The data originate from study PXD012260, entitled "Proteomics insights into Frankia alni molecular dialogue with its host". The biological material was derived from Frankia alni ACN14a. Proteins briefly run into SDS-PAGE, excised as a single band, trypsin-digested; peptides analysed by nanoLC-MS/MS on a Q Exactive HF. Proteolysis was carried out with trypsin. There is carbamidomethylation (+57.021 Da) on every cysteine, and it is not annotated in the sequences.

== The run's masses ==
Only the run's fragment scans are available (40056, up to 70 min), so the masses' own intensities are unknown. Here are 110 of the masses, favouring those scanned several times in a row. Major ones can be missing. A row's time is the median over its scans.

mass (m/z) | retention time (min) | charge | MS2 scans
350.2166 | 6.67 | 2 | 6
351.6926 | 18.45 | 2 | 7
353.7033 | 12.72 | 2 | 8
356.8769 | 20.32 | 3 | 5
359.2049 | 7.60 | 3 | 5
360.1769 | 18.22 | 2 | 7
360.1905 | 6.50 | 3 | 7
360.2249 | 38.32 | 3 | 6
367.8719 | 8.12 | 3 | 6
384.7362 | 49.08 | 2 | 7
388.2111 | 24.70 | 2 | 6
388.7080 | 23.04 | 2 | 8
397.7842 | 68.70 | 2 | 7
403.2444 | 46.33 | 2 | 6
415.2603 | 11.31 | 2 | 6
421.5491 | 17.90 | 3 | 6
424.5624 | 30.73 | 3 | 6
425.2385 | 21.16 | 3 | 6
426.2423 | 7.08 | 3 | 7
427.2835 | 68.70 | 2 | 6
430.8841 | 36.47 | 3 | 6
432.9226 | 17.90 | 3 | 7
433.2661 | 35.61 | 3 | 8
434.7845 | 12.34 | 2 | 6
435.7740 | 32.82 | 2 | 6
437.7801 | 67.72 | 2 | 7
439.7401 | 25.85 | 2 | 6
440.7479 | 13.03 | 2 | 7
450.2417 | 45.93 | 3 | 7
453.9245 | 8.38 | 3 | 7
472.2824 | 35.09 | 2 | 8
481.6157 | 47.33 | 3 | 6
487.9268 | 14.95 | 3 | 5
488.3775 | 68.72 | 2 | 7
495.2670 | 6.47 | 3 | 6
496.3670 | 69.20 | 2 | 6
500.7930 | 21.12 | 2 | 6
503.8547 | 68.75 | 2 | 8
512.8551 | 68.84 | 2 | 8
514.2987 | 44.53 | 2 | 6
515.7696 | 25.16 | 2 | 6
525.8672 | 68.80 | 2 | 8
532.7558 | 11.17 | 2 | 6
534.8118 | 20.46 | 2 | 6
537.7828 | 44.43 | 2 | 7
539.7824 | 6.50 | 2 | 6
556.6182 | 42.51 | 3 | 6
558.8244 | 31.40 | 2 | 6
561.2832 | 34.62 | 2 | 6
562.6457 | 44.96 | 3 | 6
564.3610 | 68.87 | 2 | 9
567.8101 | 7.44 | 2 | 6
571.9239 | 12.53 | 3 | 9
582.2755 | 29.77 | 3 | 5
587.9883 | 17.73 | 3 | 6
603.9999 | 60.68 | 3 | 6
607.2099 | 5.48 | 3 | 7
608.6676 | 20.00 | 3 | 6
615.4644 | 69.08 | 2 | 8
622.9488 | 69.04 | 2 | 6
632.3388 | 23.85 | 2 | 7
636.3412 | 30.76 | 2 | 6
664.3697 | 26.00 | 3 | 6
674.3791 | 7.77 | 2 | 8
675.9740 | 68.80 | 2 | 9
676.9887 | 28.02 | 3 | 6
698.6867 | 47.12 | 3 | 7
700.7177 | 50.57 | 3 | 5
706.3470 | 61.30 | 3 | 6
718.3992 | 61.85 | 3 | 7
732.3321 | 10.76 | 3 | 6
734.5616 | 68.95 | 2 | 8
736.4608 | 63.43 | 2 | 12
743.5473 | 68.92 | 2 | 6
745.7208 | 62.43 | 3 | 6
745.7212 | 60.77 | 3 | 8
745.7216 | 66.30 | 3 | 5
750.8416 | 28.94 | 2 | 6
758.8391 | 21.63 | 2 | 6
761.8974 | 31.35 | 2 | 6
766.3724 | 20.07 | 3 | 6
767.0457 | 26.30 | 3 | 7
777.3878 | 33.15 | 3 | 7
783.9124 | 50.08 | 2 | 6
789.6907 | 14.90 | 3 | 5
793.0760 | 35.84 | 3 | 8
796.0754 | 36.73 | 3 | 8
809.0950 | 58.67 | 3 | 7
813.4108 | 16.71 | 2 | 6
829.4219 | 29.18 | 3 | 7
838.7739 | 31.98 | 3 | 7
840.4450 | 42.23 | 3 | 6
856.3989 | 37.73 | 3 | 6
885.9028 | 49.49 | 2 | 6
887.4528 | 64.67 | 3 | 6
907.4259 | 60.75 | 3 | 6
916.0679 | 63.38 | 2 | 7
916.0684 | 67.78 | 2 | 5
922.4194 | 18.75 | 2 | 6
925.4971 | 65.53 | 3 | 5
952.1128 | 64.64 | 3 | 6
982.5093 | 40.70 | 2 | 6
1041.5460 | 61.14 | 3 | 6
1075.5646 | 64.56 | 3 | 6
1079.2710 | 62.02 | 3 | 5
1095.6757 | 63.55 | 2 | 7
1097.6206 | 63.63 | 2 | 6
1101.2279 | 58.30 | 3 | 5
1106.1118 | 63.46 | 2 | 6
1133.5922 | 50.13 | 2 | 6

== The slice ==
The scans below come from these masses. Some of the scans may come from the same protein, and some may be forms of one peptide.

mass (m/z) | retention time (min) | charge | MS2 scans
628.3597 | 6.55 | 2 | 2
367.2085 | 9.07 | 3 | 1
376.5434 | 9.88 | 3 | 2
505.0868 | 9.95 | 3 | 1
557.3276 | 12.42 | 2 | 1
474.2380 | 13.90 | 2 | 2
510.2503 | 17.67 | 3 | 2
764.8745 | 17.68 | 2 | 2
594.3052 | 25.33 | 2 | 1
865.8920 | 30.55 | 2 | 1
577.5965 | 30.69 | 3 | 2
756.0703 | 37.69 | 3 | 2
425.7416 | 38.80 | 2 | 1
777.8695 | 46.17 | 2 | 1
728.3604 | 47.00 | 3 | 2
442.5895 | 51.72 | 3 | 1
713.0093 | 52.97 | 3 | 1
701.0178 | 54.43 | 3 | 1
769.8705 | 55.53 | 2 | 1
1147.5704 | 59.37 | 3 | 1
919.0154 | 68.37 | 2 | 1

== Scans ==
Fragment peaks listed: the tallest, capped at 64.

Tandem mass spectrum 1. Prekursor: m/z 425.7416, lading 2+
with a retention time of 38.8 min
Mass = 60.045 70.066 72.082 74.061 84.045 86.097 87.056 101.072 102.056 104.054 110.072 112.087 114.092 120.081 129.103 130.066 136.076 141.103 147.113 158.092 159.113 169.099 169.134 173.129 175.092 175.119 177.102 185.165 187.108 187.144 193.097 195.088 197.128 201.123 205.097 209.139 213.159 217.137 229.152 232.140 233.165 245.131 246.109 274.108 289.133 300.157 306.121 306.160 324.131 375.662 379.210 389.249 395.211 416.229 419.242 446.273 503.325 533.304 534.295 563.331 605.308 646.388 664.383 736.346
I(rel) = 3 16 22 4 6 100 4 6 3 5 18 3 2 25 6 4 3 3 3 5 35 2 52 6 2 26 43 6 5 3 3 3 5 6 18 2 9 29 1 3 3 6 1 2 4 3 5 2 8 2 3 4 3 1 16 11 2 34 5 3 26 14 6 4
Interpreted peaks: 86.097 [L/I immonium], 177.102 [a_2], 533.304 [y_5], 175.119 [y_1], 120.081 [F immonium], 205.097 [b_2], 646.388 [y_6], 446.273 [y_4], 173.129 [int. LS-CO], 201.123 [int. LS], 158.092 [y_1-NH3], 389.249 [y_3], 74.061 [T immonium], 60.045 [S immonium], 112.087 [R-NH3 immonium], 246.109 [int. SGT]
Leading candidate: GFLSGTIR, 0.99
Protein: Aldo/keto reductase (FRAAL4083, Q0RIE4)

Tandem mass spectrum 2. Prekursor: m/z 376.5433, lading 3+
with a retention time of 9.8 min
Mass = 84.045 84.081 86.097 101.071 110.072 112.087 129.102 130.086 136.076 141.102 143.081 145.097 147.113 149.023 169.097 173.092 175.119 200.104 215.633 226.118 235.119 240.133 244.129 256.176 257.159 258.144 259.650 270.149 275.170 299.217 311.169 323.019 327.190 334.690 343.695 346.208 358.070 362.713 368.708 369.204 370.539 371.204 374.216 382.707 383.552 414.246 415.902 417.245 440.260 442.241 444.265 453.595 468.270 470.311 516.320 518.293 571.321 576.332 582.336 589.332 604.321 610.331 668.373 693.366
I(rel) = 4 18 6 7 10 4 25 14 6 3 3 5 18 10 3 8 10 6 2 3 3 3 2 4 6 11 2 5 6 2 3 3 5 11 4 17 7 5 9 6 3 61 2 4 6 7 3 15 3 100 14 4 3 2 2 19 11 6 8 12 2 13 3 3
Interpreted peaks: 442.241 [b_4], 371.204 [b_3], 129.102 [y_1-H2O], 518.293 [y_5], 84.081 [K-NH3 immonium], 147.113 [y_1], 346.208 [y_3], 417.245 [y_4], 130.086 [y_1-NH3], 610.331 [b_6], 589.332 [y_6], 334.690 [y_7-H2O++], 571.321 [y_6-H2O], 258.144 [y_2-NH3], 582.336 [a_6], 173.092 [int. AT], 101.071 [Q immonium], 414.246 [a_4], 257.159 [y_2-H2O], 200.104 [int. AQ], 275.170 [y_2], 145.097 [int. AT-CO], 270.149 [b_5++], 84.045 [Q-NH3 immonium], 256.176 [b_2], 343.695 [y_7++], 112.087 [R-NH3 immonium], 382.707 [b_8-H2O++], 169.097 [int. AP], 141.102 [int. AP-CO], 668.373 [y_7-H2O], 240.133 [int. APA], 226.118 [int. ATA-H2O], 370.539 [precursor-H2O+++], 143.081 [int. AA], 693.366 [b_7-H2O], 259.650 [y_5++], 244.129 [int. ATA]
Leading candidate: RVDAPATAAQK, 0.99
Protein: Phosphoglucomutase (pgm, Q0RPE8)

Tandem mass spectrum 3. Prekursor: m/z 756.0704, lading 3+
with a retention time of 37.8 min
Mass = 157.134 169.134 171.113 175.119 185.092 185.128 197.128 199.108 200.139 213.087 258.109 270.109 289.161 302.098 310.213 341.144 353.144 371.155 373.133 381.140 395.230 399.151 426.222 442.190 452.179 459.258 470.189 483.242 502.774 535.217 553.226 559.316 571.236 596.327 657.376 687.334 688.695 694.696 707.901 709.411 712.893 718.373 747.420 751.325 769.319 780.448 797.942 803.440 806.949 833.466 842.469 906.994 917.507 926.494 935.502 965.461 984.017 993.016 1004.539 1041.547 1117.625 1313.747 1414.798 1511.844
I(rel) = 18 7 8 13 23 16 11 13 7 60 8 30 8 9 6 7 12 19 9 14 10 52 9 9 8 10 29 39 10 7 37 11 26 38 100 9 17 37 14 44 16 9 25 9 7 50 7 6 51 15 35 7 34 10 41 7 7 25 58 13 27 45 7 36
Interpreted peaks: 657.376 [y_12++], 213.087 [int. PD], 1004.539 [y_9], 399.151 [int. PDGE], 806.949 [y_15++], 780.448 [y_7], 1313.747 [y_12], 709.411 [y_6], 935.502 [y_18++], 483.242 [y_4], 596.327 [y_5], 694.696 [y_20+++], 1511.844 [y_14], 842.469 [y_16++], 917.507 [y_8], 270.109 [int. PDG], 470.189 [int. PDGEA], 1117.625 [y_10], 571.236 [int. PDGEAT], 993.016 [y_19++], 747.420 [y_14-H2O++], 185.092 [int. PD-CO], 157.134 [a_2], 185.128 [b_2], 833.466 [y_16-H2O++], 707.901 [y_13++], 199.108 [int. TP], 175.119 [y_1], 1041.547 [y_20++], 559.316 [y_10++], 197.128 [int. PV], 926.494 [y_18-H2O++], 395.230 [int. PTPV], 459.258 [y_8++], 502.774 [y_9++], 718.373 [y_21+++], 302.098 [int. DGE], 373.133 [int. DGEA], 426.222 [y_3], 289.161 [y_2], 258.109 [int. GEA], 171.113 [int. LG], 169.134 [int. PV-CO], 984.017 [y_19-H2O++], 341.144 [int. APDG], 1414.798 [y_13], 906.994 [y_17++], 797.942 [y_15-H2O++], 310.213 [int. PVI]
Leading candidate: IAPDGEATPTPVISHAILGHNR, 0.99
Protein: Phosphoglucomutase (pgm, Q0RPE8)

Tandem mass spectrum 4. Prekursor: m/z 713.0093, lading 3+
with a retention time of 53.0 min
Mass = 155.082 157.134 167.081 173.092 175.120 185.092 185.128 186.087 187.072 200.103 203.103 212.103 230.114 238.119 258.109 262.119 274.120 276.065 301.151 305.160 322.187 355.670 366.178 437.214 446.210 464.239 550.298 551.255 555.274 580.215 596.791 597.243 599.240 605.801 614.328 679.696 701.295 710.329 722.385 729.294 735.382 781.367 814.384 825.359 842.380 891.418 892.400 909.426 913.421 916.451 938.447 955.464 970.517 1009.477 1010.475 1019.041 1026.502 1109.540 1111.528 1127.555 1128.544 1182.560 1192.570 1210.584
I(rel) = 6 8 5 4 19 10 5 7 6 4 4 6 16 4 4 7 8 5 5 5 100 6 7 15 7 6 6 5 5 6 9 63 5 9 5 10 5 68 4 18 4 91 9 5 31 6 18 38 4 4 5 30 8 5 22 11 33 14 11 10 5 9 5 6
Interpreted peaks: 322.187 [y_2], 781.367 [y_6], 710.329 [y_5], 597.243 [y_4], 909.426 [y_7], 1026.502 [b_10], 842.380 [b_8], 955.464 [b_9], 1010.475 [y_8], 175.120 [y_1], 892.400 [y_7-NH3], 729.294 [b_7], 230.114 [int. TQ], 437.214 [y_3], 1109.540 [b_11-H2O], 1111.528 [y_9], 1127.555 [b_11], 185.092 [int. TT-H2O], 814.384 [a_8], 1182.560 [y_10], 605.801 [b_12-H2O++], 274.120 [b_3-H2O], 157.134 [int. LA-CO], 366.178 [int. DHI], 262.119 [int. FN], 186.087 [int. NA], 446.210 [y_7-H2O++], 187.072 [int. AD], 212.103 [int. TQ-H2O], 891.418 [y_7-H2O], 580.215 [y_4-NH3], 155.082 [int. AT-H2O], 355.670 [y_5++], 1210.584 [b_12-H2O], 276.065 [int. CD], 305.160 [y_2-NH3], 301.151 [int. TQA], 555.274 [b_11-H2O++], 825.359 [b_8-NH3], 1009.477 [b_10-NH3], 185.128 [int. LA], 203.103 [int. TT], 173.092 [int. AT], 200.103 [int. QA]
Leading candidate: GSFNADHILATTQAICDFR, 0.99
Protein: Phosphoglucomutase (pgm, Q0RPE8)

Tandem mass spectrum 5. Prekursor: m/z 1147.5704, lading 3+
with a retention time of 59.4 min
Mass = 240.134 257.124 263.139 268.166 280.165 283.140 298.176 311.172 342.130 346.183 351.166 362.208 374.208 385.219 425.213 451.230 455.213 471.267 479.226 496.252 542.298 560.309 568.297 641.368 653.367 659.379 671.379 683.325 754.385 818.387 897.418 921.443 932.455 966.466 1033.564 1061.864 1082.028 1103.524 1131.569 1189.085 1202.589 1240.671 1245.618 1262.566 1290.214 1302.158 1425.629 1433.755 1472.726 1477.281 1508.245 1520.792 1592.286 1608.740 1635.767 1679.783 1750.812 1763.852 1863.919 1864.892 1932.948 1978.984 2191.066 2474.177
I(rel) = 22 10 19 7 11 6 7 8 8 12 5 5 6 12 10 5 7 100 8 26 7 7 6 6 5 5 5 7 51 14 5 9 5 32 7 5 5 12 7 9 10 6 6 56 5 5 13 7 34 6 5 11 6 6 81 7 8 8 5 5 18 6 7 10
Interpreted peaks: 471.267 [y_4], 754.385 [y_7], 1472.726 [y_27++], 966.466 [y_9], 496.252 [b_6], 240.134 [int. PAA], 1103.524 [y_10], 257.124 [b_3], 1202.589 [y_11], 425.213 [b_5], 1189.085 [y_22++], 479.226 [b_6-NH3], 342.130 [int. PED], 1750.812 [y_16], 1131.569 [y_21++], 1679.783 [y_15], 683.325 [int. PEDLID], 455.213 [int. PEDL], 1608.740 [y_14], 1245.618 [y_23++], 1592.286 [y_30++], 568.297 [int. PEDLI], 283.140 [int. GQP], 1082.028 [y_20++], 1061.864 [y_30+++], 1302.158 [y_24++], 1508.245 [y_28++], 1863.919 [y_17], 932.455 [y_17++]
Leading candidate: AGQPAAPEDLIDVDALLAAYQDVHPDPADPAQR as its M+1 isotope, 0.99
Protein: Phosphoglucomutase (pgm, Q0RPE8)

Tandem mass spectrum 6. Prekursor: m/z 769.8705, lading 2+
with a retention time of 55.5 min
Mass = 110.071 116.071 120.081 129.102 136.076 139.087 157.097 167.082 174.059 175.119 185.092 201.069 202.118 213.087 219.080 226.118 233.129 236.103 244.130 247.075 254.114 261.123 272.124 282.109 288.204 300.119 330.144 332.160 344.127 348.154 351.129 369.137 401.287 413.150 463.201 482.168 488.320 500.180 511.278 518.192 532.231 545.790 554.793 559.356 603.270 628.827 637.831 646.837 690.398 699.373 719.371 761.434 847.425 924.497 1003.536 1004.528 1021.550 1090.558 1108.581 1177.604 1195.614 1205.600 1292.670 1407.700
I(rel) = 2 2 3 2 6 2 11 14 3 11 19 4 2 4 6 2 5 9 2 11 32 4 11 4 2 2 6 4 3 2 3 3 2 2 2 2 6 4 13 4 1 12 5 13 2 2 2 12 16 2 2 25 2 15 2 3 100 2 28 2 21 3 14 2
Interpreted peaks: 1021.550 [y_9], 254.114 [int. PSS-H2O], 1108.581 [y_10], 761.434 [y_7], 1195.614 [y_11], 185.092 [int. PS], 690.398 [y_6], 924.497 [y_8], 1292.670 [y_12], 167.082 [int. PS-H2O], 511.278 [y_9++], 559.356 [y_5], 545.790 [y_10-H2O++], 646.837 [y_12++], 175.119 [y_1], 157.097 [int. PS-CO], 272.124 [int. PSS], 247.075 [b_2], 488.320 [y_4], 330.144 [int. SPY-H2O], 219.080 [a_2], 136.076 [Y immonium], 233.129 [int. PY-CO], 554.793 [y_10++], 518.192 [b_5], 261.123 [int. PY], 332.160 [int. PYA], 213.087 [int. DP], 282.109 [int. DPS-H2O], 500.180 [b_5-H2O], 1004.528 [y_9-NH3], 344.127 [b_3], 288.204 [y_2], 413.150 [b_4-H2O], 1003.536 [y_9-H2O], 463.201 [int. PYAM], 637.831 [y_12-H2O++], 1177.604 [y_11-H2O], 300.119 [int. DPS], 1407.700 [y_13], 401.287 [y_3], 348.154 [int. SPY]
Leading candidate: MDPSSPYAMASLLR, 0.99
Protein: Phosphoglucomutase (pgm, Q0RPE8)

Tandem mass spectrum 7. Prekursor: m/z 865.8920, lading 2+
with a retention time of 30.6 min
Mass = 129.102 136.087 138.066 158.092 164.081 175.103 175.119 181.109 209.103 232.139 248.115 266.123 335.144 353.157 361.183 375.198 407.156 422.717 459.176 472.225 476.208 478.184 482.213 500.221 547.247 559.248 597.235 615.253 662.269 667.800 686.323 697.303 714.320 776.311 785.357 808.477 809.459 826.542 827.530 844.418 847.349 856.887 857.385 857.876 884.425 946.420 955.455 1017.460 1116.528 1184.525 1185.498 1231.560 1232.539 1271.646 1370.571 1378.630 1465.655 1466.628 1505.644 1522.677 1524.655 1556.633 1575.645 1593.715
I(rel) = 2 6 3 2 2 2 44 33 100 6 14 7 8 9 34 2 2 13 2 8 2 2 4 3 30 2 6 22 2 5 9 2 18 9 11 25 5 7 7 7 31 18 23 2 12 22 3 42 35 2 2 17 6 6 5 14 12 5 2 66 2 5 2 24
Interpreted peaks: 209.103 [b_2], 1522.677 [y_15], 175.119 [y_1], 1017.460 [y_10], 1116.528 [y_11], 361.183 [y_3], 181.109 [a_2], 847.349 [y_8], 547.247 [y_5], 1593.715 [y_16], 857.385 [precursor-NH3++], 615.253 [b_6], 946.420 [y_9], 714.320 [b_7], 856.887 [precursor-H2O++], 1231.560 [y_12], 248.115 [b_3-H2O], 1378.630 [y_13], 884.425 [b_9], 1465.655 [y_14], 785.357 [b_8], 686.323 [a_7], 353.157 [b_4], 776.311 [y_7], 335.144 [b_4-H2O], 266.123 [b_3], 597.235 [b_6-H2O], 482.213 [b_5-H2O], 500.221 [b_5], 955.455 [b_10], 476.208 [y_4], 158.092 [y_1-NH3], 1505.644 [y_15-NH3], 407.156 [int. GSFD], 662.269 [y_6], 1184.525 [b_12]
Leading candidate: HAGSFDVAVANDADADR, 0.99
Protein: Phosphoglucomutase (pgm, Q0RPE8)

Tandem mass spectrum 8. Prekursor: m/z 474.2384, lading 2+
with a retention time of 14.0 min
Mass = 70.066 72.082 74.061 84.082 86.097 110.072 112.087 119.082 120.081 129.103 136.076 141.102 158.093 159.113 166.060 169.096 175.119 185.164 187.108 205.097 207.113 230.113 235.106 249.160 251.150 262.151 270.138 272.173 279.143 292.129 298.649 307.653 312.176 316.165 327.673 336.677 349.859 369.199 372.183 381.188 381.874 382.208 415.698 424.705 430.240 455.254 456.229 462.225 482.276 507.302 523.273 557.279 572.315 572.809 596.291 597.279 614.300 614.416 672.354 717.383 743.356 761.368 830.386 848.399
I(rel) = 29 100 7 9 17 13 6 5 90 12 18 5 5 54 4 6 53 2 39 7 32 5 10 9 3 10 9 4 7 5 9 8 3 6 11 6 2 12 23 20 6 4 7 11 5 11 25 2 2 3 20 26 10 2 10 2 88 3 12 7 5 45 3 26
Interpreted peaks: 72.082 [V immonium], 120.081 [F immonium], 614.300 [y_6], 159.113 [a_2], 175.119 [y_1], 761.368 [y_7], 187.108 [b_2], 207.113 [int. SF-CO], 557.279 [y_5], 848.399 [y_8], 456.229 [y_4], 372.183 [y_7-H2O++], 381.188 [y_7++], 110.072 [H immonium], 369.199 [y_3], 424.705 [y_8++], 235.106 [int. SF], 596.291 [y_6-H2O], 298.649 [y_6-H2O++], 270.138 [y_5-H2O++], 307.653 [y_6++], 74.061 [T immonium], 415.698 [y_8-H2O++], 205.097 [int. FG], 279.143 [y_5++], 112.087 [R-NH3 immonium], 169.096 [b_2-H2O], 316.165 [b_3-H2O], 743.356 [y_7-H2O], 292.129 [int. SFG], 158.093 [y_1-NH3], 830.386 [y_8-H2O], 312.176 [y_2], 597.279 [y_6-NH3]
Leading candidate: VSFGTSGHR, 0.99
Protein: Phosphoglucomutase (pgm, Q0RPE8)

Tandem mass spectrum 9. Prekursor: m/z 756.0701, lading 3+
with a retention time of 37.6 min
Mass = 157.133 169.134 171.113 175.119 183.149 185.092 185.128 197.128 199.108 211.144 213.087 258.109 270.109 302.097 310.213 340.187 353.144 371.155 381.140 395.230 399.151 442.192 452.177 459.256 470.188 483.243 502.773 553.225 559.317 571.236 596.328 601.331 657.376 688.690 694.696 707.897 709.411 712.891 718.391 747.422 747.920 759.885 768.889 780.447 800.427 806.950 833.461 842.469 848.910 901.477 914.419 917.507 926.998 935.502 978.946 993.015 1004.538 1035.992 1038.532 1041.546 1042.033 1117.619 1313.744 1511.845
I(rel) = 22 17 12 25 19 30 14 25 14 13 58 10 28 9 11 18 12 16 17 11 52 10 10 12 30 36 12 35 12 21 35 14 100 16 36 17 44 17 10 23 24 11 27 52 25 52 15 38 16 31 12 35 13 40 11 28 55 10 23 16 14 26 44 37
Same precursor as scan 3 and at about the same time. Recurring here: that scan's y_13++, y_14, y_15++, y_16++, y_18++, y_19++, y_20++ and y_20+++.
Interpreted peaks: 657.376 [y_12++], 213.087 [int. PD], 1004.538 [y_9], 806.950 [y_15++], 399.151 [int. PDGE], 780.447 [y_7], 1313.744 [y_12], 709.411 [y_6], 935.502 [y_18++], 842.469 [y_16++], 1511.845 [y_14], 483.243 [y_4], 694.696 [y_20+++], 596.328 [y_5], 917.507 [y_8], 185.092 [int. PD-CO], 470.188 [int. PDGEA], 993.015 [y_19++], 270.109 [int. PDG], 1117.619 [y_10], 197.128 [int. PV], 175.119 [y_1], 747.920 [y_14-NH3++], 747.422 [y_14-H2O++], 157.133 [a_2], 571.236 [int. PDGEAT], 169.134 [int. PV-CO], 707.897 [y_13++], 1041.546 [y_20++], 833.461 [y_16-H2O++], 199.108 [int. TP], 185.128 [b_2], 459.256 [y_8++], 559.317 [y_10++], 171.113 [int. LG], 502.773 [y_9++], 310.213 [int. PVI], 395.230 [int. PTPV], 258.109 [int. GEA], 302.097 [int. DGE]
Leading candidate: IAPDGEATPTPVISHAILGHNR, 0.99
Protein: Phosphoglucomutase (pgm, Q0RPE8)

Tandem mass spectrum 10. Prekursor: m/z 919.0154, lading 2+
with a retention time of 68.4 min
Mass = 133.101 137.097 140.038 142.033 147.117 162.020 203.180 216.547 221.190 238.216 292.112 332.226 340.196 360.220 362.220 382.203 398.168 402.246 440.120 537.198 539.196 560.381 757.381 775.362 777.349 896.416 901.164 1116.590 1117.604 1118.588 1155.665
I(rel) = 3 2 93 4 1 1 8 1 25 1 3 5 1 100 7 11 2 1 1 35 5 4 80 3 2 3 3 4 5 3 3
Interpreted peaks: no ion series assigned
Leading candidate: none found

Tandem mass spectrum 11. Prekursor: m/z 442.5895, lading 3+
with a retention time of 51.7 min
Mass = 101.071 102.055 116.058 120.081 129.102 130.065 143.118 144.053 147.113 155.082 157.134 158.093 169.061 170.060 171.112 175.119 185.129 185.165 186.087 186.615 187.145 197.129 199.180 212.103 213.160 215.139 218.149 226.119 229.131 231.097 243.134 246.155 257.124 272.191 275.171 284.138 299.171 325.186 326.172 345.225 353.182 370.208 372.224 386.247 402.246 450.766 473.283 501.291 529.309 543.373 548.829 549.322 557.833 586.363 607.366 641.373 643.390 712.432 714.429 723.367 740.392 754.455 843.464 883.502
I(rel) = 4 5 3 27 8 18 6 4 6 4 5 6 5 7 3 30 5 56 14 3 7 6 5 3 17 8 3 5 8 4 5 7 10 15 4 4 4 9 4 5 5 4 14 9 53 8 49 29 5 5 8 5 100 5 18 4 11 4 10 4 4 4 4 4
Interpreted peaks: 402.246 [y_4], 473.283 [y_5], 175.119 [y_1], 186.087 [b_2], 643.390 [y_7], 257.124 [b_3], 714.429 [y_8], 229.131 [a_3], 246.155 [y_2], 158.093 [a_2], 345.225 [y_3], 169.061 [b_2-NH3], 586.363 [y_6], 102.055 [E immonium], 353.182 [b_4-NH3], 843.464 [y_9], 723.367 [b_8-NH3], 370.208 [b_4], 740.392 [b_8], 299.171 [int. NAL]
Leading candidate: ANALLEAGLAGVAR, 0.99
Protein: Phosphoglucomutase (pgm, Q0RPE8)

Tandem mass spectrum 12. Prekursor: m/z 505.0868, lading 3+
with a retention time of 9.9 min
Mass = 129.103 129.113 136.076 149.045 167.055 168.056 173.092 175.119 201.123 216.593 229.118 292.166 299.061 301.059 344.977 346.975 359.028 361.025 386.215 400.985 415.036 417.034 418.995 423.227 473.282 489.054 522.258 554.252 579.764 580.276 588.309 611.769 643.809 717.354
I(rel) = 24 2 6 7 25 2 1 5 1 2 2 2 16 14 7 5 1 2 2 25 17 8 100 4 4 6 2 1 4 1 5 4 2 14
Interpreted peaks: no ion series assigned
Leading candidate: no confident match

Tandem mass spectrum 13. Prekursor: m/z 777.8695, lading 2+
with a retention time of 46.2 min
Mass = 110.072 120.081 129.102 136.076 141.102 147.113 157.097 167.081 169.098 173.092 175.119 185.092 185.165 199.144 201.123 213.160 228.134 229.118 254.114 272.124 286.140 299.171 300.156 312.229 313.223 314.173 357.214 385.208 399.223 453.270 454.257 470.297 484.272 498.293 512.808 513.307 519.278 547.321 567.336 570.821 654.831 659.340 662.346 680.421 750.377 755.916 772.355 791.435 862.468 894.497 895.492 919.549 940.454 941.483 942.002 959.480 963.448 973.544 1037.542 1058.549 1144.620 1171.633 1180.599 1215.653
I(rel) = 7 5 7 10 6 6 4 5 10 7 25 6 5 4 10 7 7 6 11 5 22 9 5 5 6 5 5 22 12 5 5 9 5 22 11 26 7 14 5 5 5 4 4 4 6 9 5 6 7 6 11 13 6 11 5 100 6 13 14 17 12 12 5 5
Compared with scan 6, the neutral mass is about 16.00 Da heavier. The peaks in common include scan 6's y_1. Shifted by that mass, divided by the ion's charge: that scan's y_9 to 1037.542, y_9++ to 519.278, y_12++ to 654.831.
Interpreted peaks: 175.119 [y_1], 1037.542 [y_9], 973.544 [y_9-CH4SO], 136.076 [Y immonium], 519.278 [y_9++], 654.831 [y_12++]
Leading candidate: MDPSSPYAM[Oxidation]ASLLR, 0.60 / another sequence or form, 0.40
Protein: Phosphoglucomutase (pgm, Q0RPE8), if the peptide is right
Likely co-fragmented peptide: ADVVLVPAEDGTITR/2 at m/z 778.42, with 286.140 [b_3], 385.208 [b_4], 498.293 [b_5], 547.321 [y_5], 662.346 [y_6], 894.497 [b_9], 959.480 [y_9], 1058.549 [y_10], 1171.633 [y_11]

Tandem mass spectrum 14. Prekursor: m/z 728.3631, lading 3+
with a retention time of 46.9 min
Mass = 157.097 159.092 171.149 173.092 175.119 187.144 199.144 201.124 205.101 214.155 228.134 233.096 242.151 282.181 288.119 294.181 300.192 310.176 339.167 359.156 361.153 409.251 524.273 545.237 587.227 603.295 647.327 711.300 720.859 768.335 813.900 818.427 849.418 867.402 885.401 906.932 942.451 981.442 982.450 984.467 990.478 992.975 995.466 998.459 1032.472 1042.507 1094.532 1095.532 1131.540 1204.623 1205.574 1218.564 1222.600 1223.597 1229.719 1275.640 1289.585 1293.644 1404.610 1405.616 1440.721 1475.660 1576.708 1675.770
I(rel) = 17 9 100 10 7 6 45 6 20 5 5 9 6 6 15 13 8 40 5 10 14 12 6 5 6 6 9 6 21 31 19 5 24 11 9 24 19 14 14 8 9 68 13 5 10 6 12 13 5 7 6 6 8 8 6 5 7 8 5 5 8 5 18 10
Interpreted peaks: 171.149 [a_2], 992.975 [y_18++], 199.144 [b_2], 310.176 [y_2], 906.932 [y_16++], 849.418 [y_15++], 720.859 [y_13++], 813.900 [y_14++], 942.451 [y_17++], 288.119 [int. TAD], 995.466 [y_9], 359.156 [int. TADA], 173.092 [int. TA], 159.092 [W immonium], 647.327 [y_12++], 984.467 [y_18-NH3++], 300.192 [b_3], 1293.644 [y_12], 1223.597 [y_11 13C], 1222.600 [y_11], 1440.721 [y_13], 201.124 [int. VT], 1042.507 [y_19++], 1205.574 [y_11-NH3], 282.181 [b_3-H2O], 603.295 [y_11-NH3++], 524.273 [y_4], 587.227 [int. PSGTED], 1275.640 [y_12-H2O]
Leading candidate: VVTADAWFAARPSGTEDVYK, 0.99
Protein: Phosphoglucomutase (pgm, Q0RPE8)
Likely co-fragmented peptide: TMQLNVGGNMDFK/2 at m/z 727.84, with 233.096 [b_2], 294.181 [y_2], 361.153 [b_3], 768.335 [y_7], 867.402 [y_8], 981.442 [y_9], 1094.532 [y_10]

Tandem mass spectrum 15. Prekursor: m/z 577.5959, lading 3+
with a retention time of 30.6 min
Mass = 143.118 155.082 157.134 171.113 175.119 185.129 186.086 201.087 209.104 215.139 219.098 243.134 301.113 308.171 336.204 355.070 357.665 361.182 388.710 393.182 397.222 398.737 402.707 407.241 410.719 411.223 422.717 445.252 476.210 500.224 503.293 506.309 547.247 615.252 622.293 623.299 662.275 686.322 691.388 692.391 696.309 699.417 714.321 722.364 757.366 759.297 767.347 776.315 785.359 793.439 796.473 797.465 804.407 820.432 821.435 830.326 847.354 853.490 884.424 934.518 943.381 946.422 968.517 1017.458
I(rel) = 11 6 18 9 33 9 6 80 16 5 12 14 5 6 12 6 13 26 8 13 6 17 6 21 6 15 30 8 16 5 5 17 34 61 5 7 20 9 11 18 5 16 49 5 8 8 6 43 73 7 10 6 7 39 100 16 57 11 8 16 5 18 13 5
Same neutral mass as scan 7, at another charge and at about the same time. The peaks in common include that scan's y_3, y_4, y_5, y_6, y_7, y_8, y_9 and y_10.
Interpreted peaks: 785.359 [b_8], 615.252 [b_6], 847.354 [y_8], 714.321 [b_7], 776.315 [y_7], 547.247 [y_5], 175.119 [y_1], 361.182 [y_3], 662.275 [y_6], 946.422 [y_9], 830.326 [y_8-NH3], 209.104 [b_2], 476.210 [y_4], 393.182 [b_8++], 357.665 [b_7++], 143.118 [int. VA-CO], 171.113 [int. VA], 686.322 [a_7], 884.424 [b_9], 759.297 [y_7-NH3], 757.366 [a_8], 767.347 [b_8-H2O], 186.086 [int. AN], 301.113 [int. AND], 500.224 [b_5], 1017.458 [y_10], 696.309 [b_7-H2O]
Leading candidate: HAGSFDVAVANDADADR, 0.99
Protein: Phosphoglucomutase (pgm, Q0RPE8)

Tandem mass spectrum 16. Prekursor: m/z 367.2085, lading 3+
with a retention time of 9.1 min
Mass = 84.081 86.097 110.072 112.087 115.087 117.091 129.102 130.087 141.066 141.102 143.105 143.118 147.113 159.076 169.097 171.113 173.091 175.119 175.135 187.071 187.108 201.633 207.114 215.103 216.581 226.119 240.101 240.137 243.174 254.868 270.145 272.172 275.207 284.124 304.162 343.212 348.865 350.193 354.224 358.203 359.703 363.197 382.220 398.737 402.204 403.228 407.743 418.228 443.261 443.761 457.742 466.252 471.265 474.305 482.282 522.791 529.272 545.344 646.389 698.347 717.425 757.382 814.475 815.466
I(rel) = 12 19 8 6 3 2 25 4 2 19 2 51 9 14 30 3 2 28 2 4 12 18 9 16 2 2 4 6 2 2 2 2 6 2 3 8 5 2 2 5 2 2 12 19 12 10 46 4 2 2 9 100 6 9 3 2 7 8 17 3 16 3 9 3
Interpreted peaks: 407.743 [y_8++], 129.102 [y_1-H2O], 398.737 [y_8-H2O++], 646.389 [y_6], 215.103 [b_2], 717.425 [y_7], 84.081 [K-NH3 immonium], 187.108 [a_2], 814.475 [y_8], 474.305 [y_4], 147.113 [y_1], 545.344 [y_5], 240.137 [int. APA], 275.207 [y_2], 130.087 [y_1-NH3], 270.145 [int. PAT], 443.761 [y_9++ 13C], 443.261 [y_9++], 284.124 [int. DAP]
Leading candidate: VDAPATAAQKK, 0.99
Protein: Phosphoglucomutase (pgm, Q0RPE8)

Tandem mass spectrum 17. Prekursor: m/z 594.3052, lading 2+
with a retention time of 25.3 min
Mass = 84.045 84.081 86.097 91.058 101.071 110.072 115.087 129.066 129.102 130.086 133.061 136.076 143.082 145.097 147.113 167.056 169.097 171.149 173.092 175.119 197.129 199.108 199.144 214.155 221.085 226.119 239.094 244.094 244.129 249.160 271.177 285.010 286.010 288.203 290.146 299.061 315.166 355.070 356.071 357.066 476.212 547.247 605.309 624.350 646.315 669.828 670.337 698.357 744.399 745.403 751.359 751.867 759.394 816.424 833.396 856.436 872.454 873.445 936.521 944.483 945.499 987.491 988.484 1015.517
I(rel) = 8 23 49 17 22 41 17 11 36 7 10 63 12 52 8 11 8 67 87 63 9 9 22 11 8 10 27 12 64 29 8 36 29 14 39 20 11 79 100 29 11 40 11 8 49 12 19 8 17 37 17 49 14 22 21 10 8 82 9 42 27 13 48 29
Interpreted peaks: 173.092 [b_2], 873.445 [y_9], 244.129 [b_3], 175.119 [y_1], 145.097 [a_2], 646.315 [y_6], 86.097 [L/I immonium], 944.483 [y_10], 547.247 [y_5], 290.146 [y_2], 1015.517 [y_11], 816.424 [y_8], 759.394 [y_7], 476.212 [y_4], 315.166 [b_4], 226.119 [b_3-H2O]
Leading candidate: TAAAGGLVAADDR, 0.99
Protein: citrate synthase (unknown stereospecificity) (FRAAL2380, Q0RN63)

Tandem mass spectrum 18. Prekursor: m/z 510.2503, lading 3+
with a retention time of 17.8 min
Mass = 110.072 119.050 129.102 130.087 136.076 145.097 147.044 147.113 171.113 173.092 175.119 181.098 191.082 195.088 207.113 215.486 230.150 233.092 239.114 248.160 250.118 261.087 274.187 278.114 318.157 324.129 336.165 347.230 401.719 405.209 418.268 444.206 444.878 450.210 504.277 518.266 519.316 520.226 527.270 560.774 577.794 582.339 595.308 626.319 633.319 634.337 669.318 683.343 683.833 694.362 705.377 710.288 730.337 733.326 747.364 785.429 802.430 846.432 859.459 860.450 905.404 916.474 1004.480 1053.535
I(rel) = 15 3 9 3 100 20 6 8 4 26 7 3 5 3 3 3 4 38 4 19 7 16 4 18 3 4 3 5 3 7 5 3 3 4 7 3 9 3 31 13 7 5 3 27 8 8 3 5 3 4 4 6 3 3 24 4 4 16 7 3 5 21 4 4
Interpreted peaks: 136.076 [Y immonium], 527.270 [y_11++], 626.319 [y_13++], 916.474 [y_10], 248.160 [y_2], 278.114 [b_2], 261.087 [b_2-NH3], 110.072 [H immonium], 129.102 [y_1-H2O], 519.316 [y_5], 634.337 [y_6], 147.113 [y_1], 250.118 [a_2], 577.794 [y_12++], 859.459 [y_9], 710.288 [b_7-NH3], 347.230 [y_3], 418.268 [y_4], 683.343 [y_14++], 1053.535 [y_11], 230.150 [y_2-H2O], 171.113 [int. AV], 802.430 [y_8], 450.210 [int. NPTH], 705.377 [y_7], 239.114 [int. TH], 195.088 [int. HG], 518.266 [y_11-H2O++], 130.087 [y_1-NH3], 401.719 [y_8++], 336.165 [int. PTH], 318.157 [int. PTH-H2O]
Leading candidate: YNPTHGGPADTAVTK, 0.99
Protein: Phosphoglucomutase (pgm, Q0RPE8)
Likely co-fragmented peptide: TAVNEVTER/2 at m/z 509.76, with 173.092 [b_2], 175.119 [y_1], 405.209 [y_3], 504.277 [y_4], 633.319 [y_5], 747.364 [y_6], 846.432 [y_7]

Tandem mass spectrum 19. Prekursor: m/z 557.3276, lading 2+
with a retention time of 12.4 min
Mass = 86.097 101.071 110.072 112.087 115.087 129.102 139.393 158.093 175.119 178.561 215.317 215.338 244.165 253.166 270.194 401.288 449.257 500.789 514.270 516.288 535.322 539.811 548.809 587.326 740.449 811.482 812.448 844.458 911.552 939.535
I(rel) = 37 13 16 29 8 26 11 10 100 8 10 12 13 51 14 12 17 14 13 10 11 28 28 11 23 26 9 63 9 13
Interpreted peaks: 175.119 [y_1], 844.458 [y_9], 253.166 [b_2-NH3], 86.097 [L/I immonium], 112.087 [R-NH3 immonium], 548.809 [precursor-NH3++], 811.482 [b_9], 740.449 [b_8], 500.789 [y_10++], 270.194 [b_2], 101.071 [Q immonium], 939.535 [b_10], 587.326 [y_6], 516.288 [y_5], 158.093 [y_1-NH3]
Leading candidate: IRGTVAAAAQR, 0.99
Protein: Holo-[acyl-carrier-protein] synthase (acpS, Q0RRN3)

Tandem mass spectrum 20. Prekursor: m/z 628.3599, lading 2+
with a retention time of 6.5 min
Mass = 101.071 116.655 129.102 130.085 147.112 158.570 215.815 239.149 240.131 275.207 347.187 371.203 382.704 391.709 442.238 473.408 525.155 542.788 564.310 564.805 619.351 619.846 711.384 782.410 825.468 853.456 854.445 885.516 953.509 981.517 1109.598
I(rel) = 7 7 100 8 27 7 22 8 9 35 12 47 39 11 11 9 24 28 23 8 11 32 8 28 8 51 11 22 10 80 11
Relative to scan 2, the neutral mass is about 128.10 Da heavier. The peaks in common include that scan's b_3, b_4 and y_1.
Interpreted peaks: 129.102 [y_1-H2O], 981.517 [b_10], 853.456 [b_9], 371.203 [b_3], 382.704 [b_8-H2O++], 275.207 [y_2], 619.846 [precursor-NH3++], 782.410 [b_8], 147.112 [y_1], 885.516 [y_9], 347.187 [b_7-H2O++], 442.238 [b_4], 1109.598 [b_11], 619.351 [precursor-H2O++], 391.709 [b_8++], 953.509 [a_10], 240.131 [int. APA], 130.085 [y_1-NH3], 239.149 [b_2-NH3], 711.384 [b_7], 101.071 [Q immonium]
Leading candidate: RVDAPATAAQKK, 0.99
Protein: Phosphoglucomutase (pgm, Q0RPE8)

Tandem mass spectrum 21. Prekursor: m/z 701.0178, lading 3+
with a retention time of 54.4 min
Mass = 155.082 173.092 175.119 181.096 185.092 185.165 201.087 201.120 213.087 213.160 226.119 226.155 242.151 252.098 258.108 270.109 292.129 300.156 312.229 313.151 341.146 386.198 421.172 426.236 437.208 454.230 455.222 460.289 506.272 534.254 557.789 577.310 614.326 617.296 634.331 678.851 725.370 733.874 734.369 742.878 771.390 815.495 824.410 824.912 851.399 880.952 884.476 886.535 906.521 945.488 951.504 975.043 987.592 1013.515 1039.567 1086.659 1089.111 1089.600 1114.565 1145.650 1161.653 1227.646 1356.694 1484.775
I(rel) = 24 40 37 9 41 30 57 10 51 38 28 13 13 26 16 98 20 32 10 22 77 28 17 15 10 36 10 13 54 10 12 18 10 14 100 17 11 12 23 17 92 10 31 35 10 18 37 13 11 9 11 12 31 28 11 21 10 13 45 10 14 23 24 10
Interpreted peaks: 634.331 [y_6], 270.109 [b_3], 771.390 [y_7], 341.146 [b_4], 506.272 [y_4], 213.087 [b_2], 1114.565 [y_10], 185.092 [a_2], 175.119 [y_1], 884.476 [y_8], 454.230 [b_5], 824.912 [y_14++ 13C], 824.410 [y_14++], 386.198 [y_7++], 1013.515 [y_9], 226.119 [int. PGA], 252.098 [b_3-H2O], 1356.694 [y_12], 155.082 [int. PG], 1227.646 [y_11], 313.151 [a_4], 292.129 [int. YQ], 880.952 [y_15++], 577.310 [y_5], 421.172 [int. YQE], 678.851 [y_12++], 742.878 [y_13++], 258.108 [int. QE], 426.236 [a_5], 617.296 [b_6], 242.151 [int. GAL], 733.874 [y_13-H2O++], 557.789 [y_10++], 534.254 [int. LYQE], 614.326 [y_11++]
Leading candidate: DPGALYQELTELHGAPAYR, 0.99
Protein: Phosphoglucomutase (pgm, Q0RPE8)

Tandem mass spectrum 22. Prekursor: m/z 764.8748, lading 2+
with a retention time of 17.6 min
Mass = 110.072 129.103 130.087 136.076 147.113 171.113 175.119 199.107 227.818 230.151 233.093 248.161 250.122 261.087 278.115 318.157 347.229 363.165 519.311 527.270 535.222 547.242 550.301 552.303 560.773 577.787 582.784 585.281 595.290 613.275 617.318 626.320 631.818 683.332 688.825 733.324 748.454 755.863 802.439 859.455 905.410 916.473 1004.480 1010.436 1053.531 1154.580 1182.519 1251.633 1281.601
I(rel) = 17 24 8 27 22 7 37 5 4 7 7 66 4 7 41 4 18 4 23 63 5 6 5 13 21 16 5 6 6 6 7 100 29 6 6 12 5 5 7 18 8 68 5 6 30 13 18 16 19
Same neutral mass as scan 18, in a different charge state and at about the same time. Recurring here: scan 18's y_5, y_8, y_9, y_10, y_11, y_11++, y_12++ and y_13++.
Interpreted peaks: 626.320 [y_13++], 916.473 [y_10], 248.161 [y_2], 527.270 [y_11++], 278.115 [b_2], 1053.531 [y_11], 136.076 [Y immonium], 129.103 [y_1-H2O], 519.311 [y_5], 147.113 [y_1], 1281.601 [b_13], 1182.519 [b_12], 347.229 [y_3], 859.455 [y_9], 110.072 [H immonium], 1251.633 [y_13], 577.787 [y_12++], 1154.580 [y_12], 130.087 [y_1-NH3], 230.151 [y_2-H2O], 261.087 [b_2-NH3], 617.318 [y_6-NH3], 802.439 [y_8], 171.113 [int. AV], 1010.436 [b_10], 613.275 [b_5], 547.242 [b_11-H2O++], 585.281 [a_5], 755.863 [precursor-H2O++], 199.107 [int. PT], 250.122 [a_2]
Leading candidate: YNPTHGGPADTAVTK, 0.99
Protein: Phosphoglucomutase (pgm, Q0RPE8)

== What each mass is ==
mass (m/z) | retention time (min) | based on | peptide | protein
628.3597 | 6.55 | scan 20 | RVDAPATAAQKK | pgm
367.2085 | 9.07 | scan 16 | VDAPATAAQKK | pgm
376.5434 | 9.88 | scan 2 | RVDAPATAAQK | pgm
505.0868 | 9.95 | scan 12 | unassigned | -
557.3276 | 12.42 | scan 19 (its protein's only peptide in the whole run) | IRGTVAAAAQR | acpS (rests on one peptide)
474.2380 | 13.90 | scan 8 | VSFGTSGHR | pgm
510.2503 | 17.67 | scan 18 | YNPTHGGPADTAVTK | pgm
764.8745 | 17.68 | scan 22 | YNPTHGGPADTAVTK | pgm
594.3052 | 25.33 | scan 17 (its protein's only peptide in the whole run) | TAAAGGLVAADDR | citrate synthase (unknown stereospecificity) (Q0RN63) (rests on one peptide)
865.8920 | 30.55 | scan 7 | HAGSFDVAVANDADADR | pgm
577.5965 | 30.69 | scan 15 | HAGSFDVAVANDADADR | pgm
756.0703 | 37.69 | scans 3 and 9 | IAPDGEATPTPVISHAILGHNR | pgm
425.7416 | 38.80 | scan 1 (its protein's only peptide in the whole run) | GFLSGTIR | Aldo/keto reductase (Q0RIE4) (rests on one peptide)
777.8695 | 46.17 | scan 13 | MDPSSPYAM[Oxidation]ASLLR (uncertain) | pgm, if the peptide is right
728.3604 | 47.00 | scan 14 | VVTADAWFAARPSGTEDVYK | pgm
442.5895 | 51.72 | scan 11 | ANALLEAGLAGVAR | pgm
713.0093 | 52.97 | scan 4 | GSFNADHILATTQAICDFR | pgm
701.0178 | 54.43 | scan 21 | DPGALYQELTELHGAPAYR | pgm
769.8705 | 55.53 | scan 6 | MDPSSPYAMASLLR | pgm
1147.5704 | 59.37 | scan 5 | AGQPAAPEDLIDVDALLAAYQDVHPDPADPAQR as its M+1 isotope | pgm
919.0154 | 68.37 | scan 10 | unassigned | -

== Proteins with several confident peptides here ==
- Scans 2, 3, 4, 5, 6, 7, 8, 9, 11, 14, 15, 16, 18, 20, 21 and 22: 13 peptides of Phosphoglucomutase (pgm, Q0RPE8). These scans cover residues 7-48, 54-72, 111-132, 167-181, 187-200, 287-317, 437-467 and 506-525 of its 555 residues. Scan 13 may belong here too.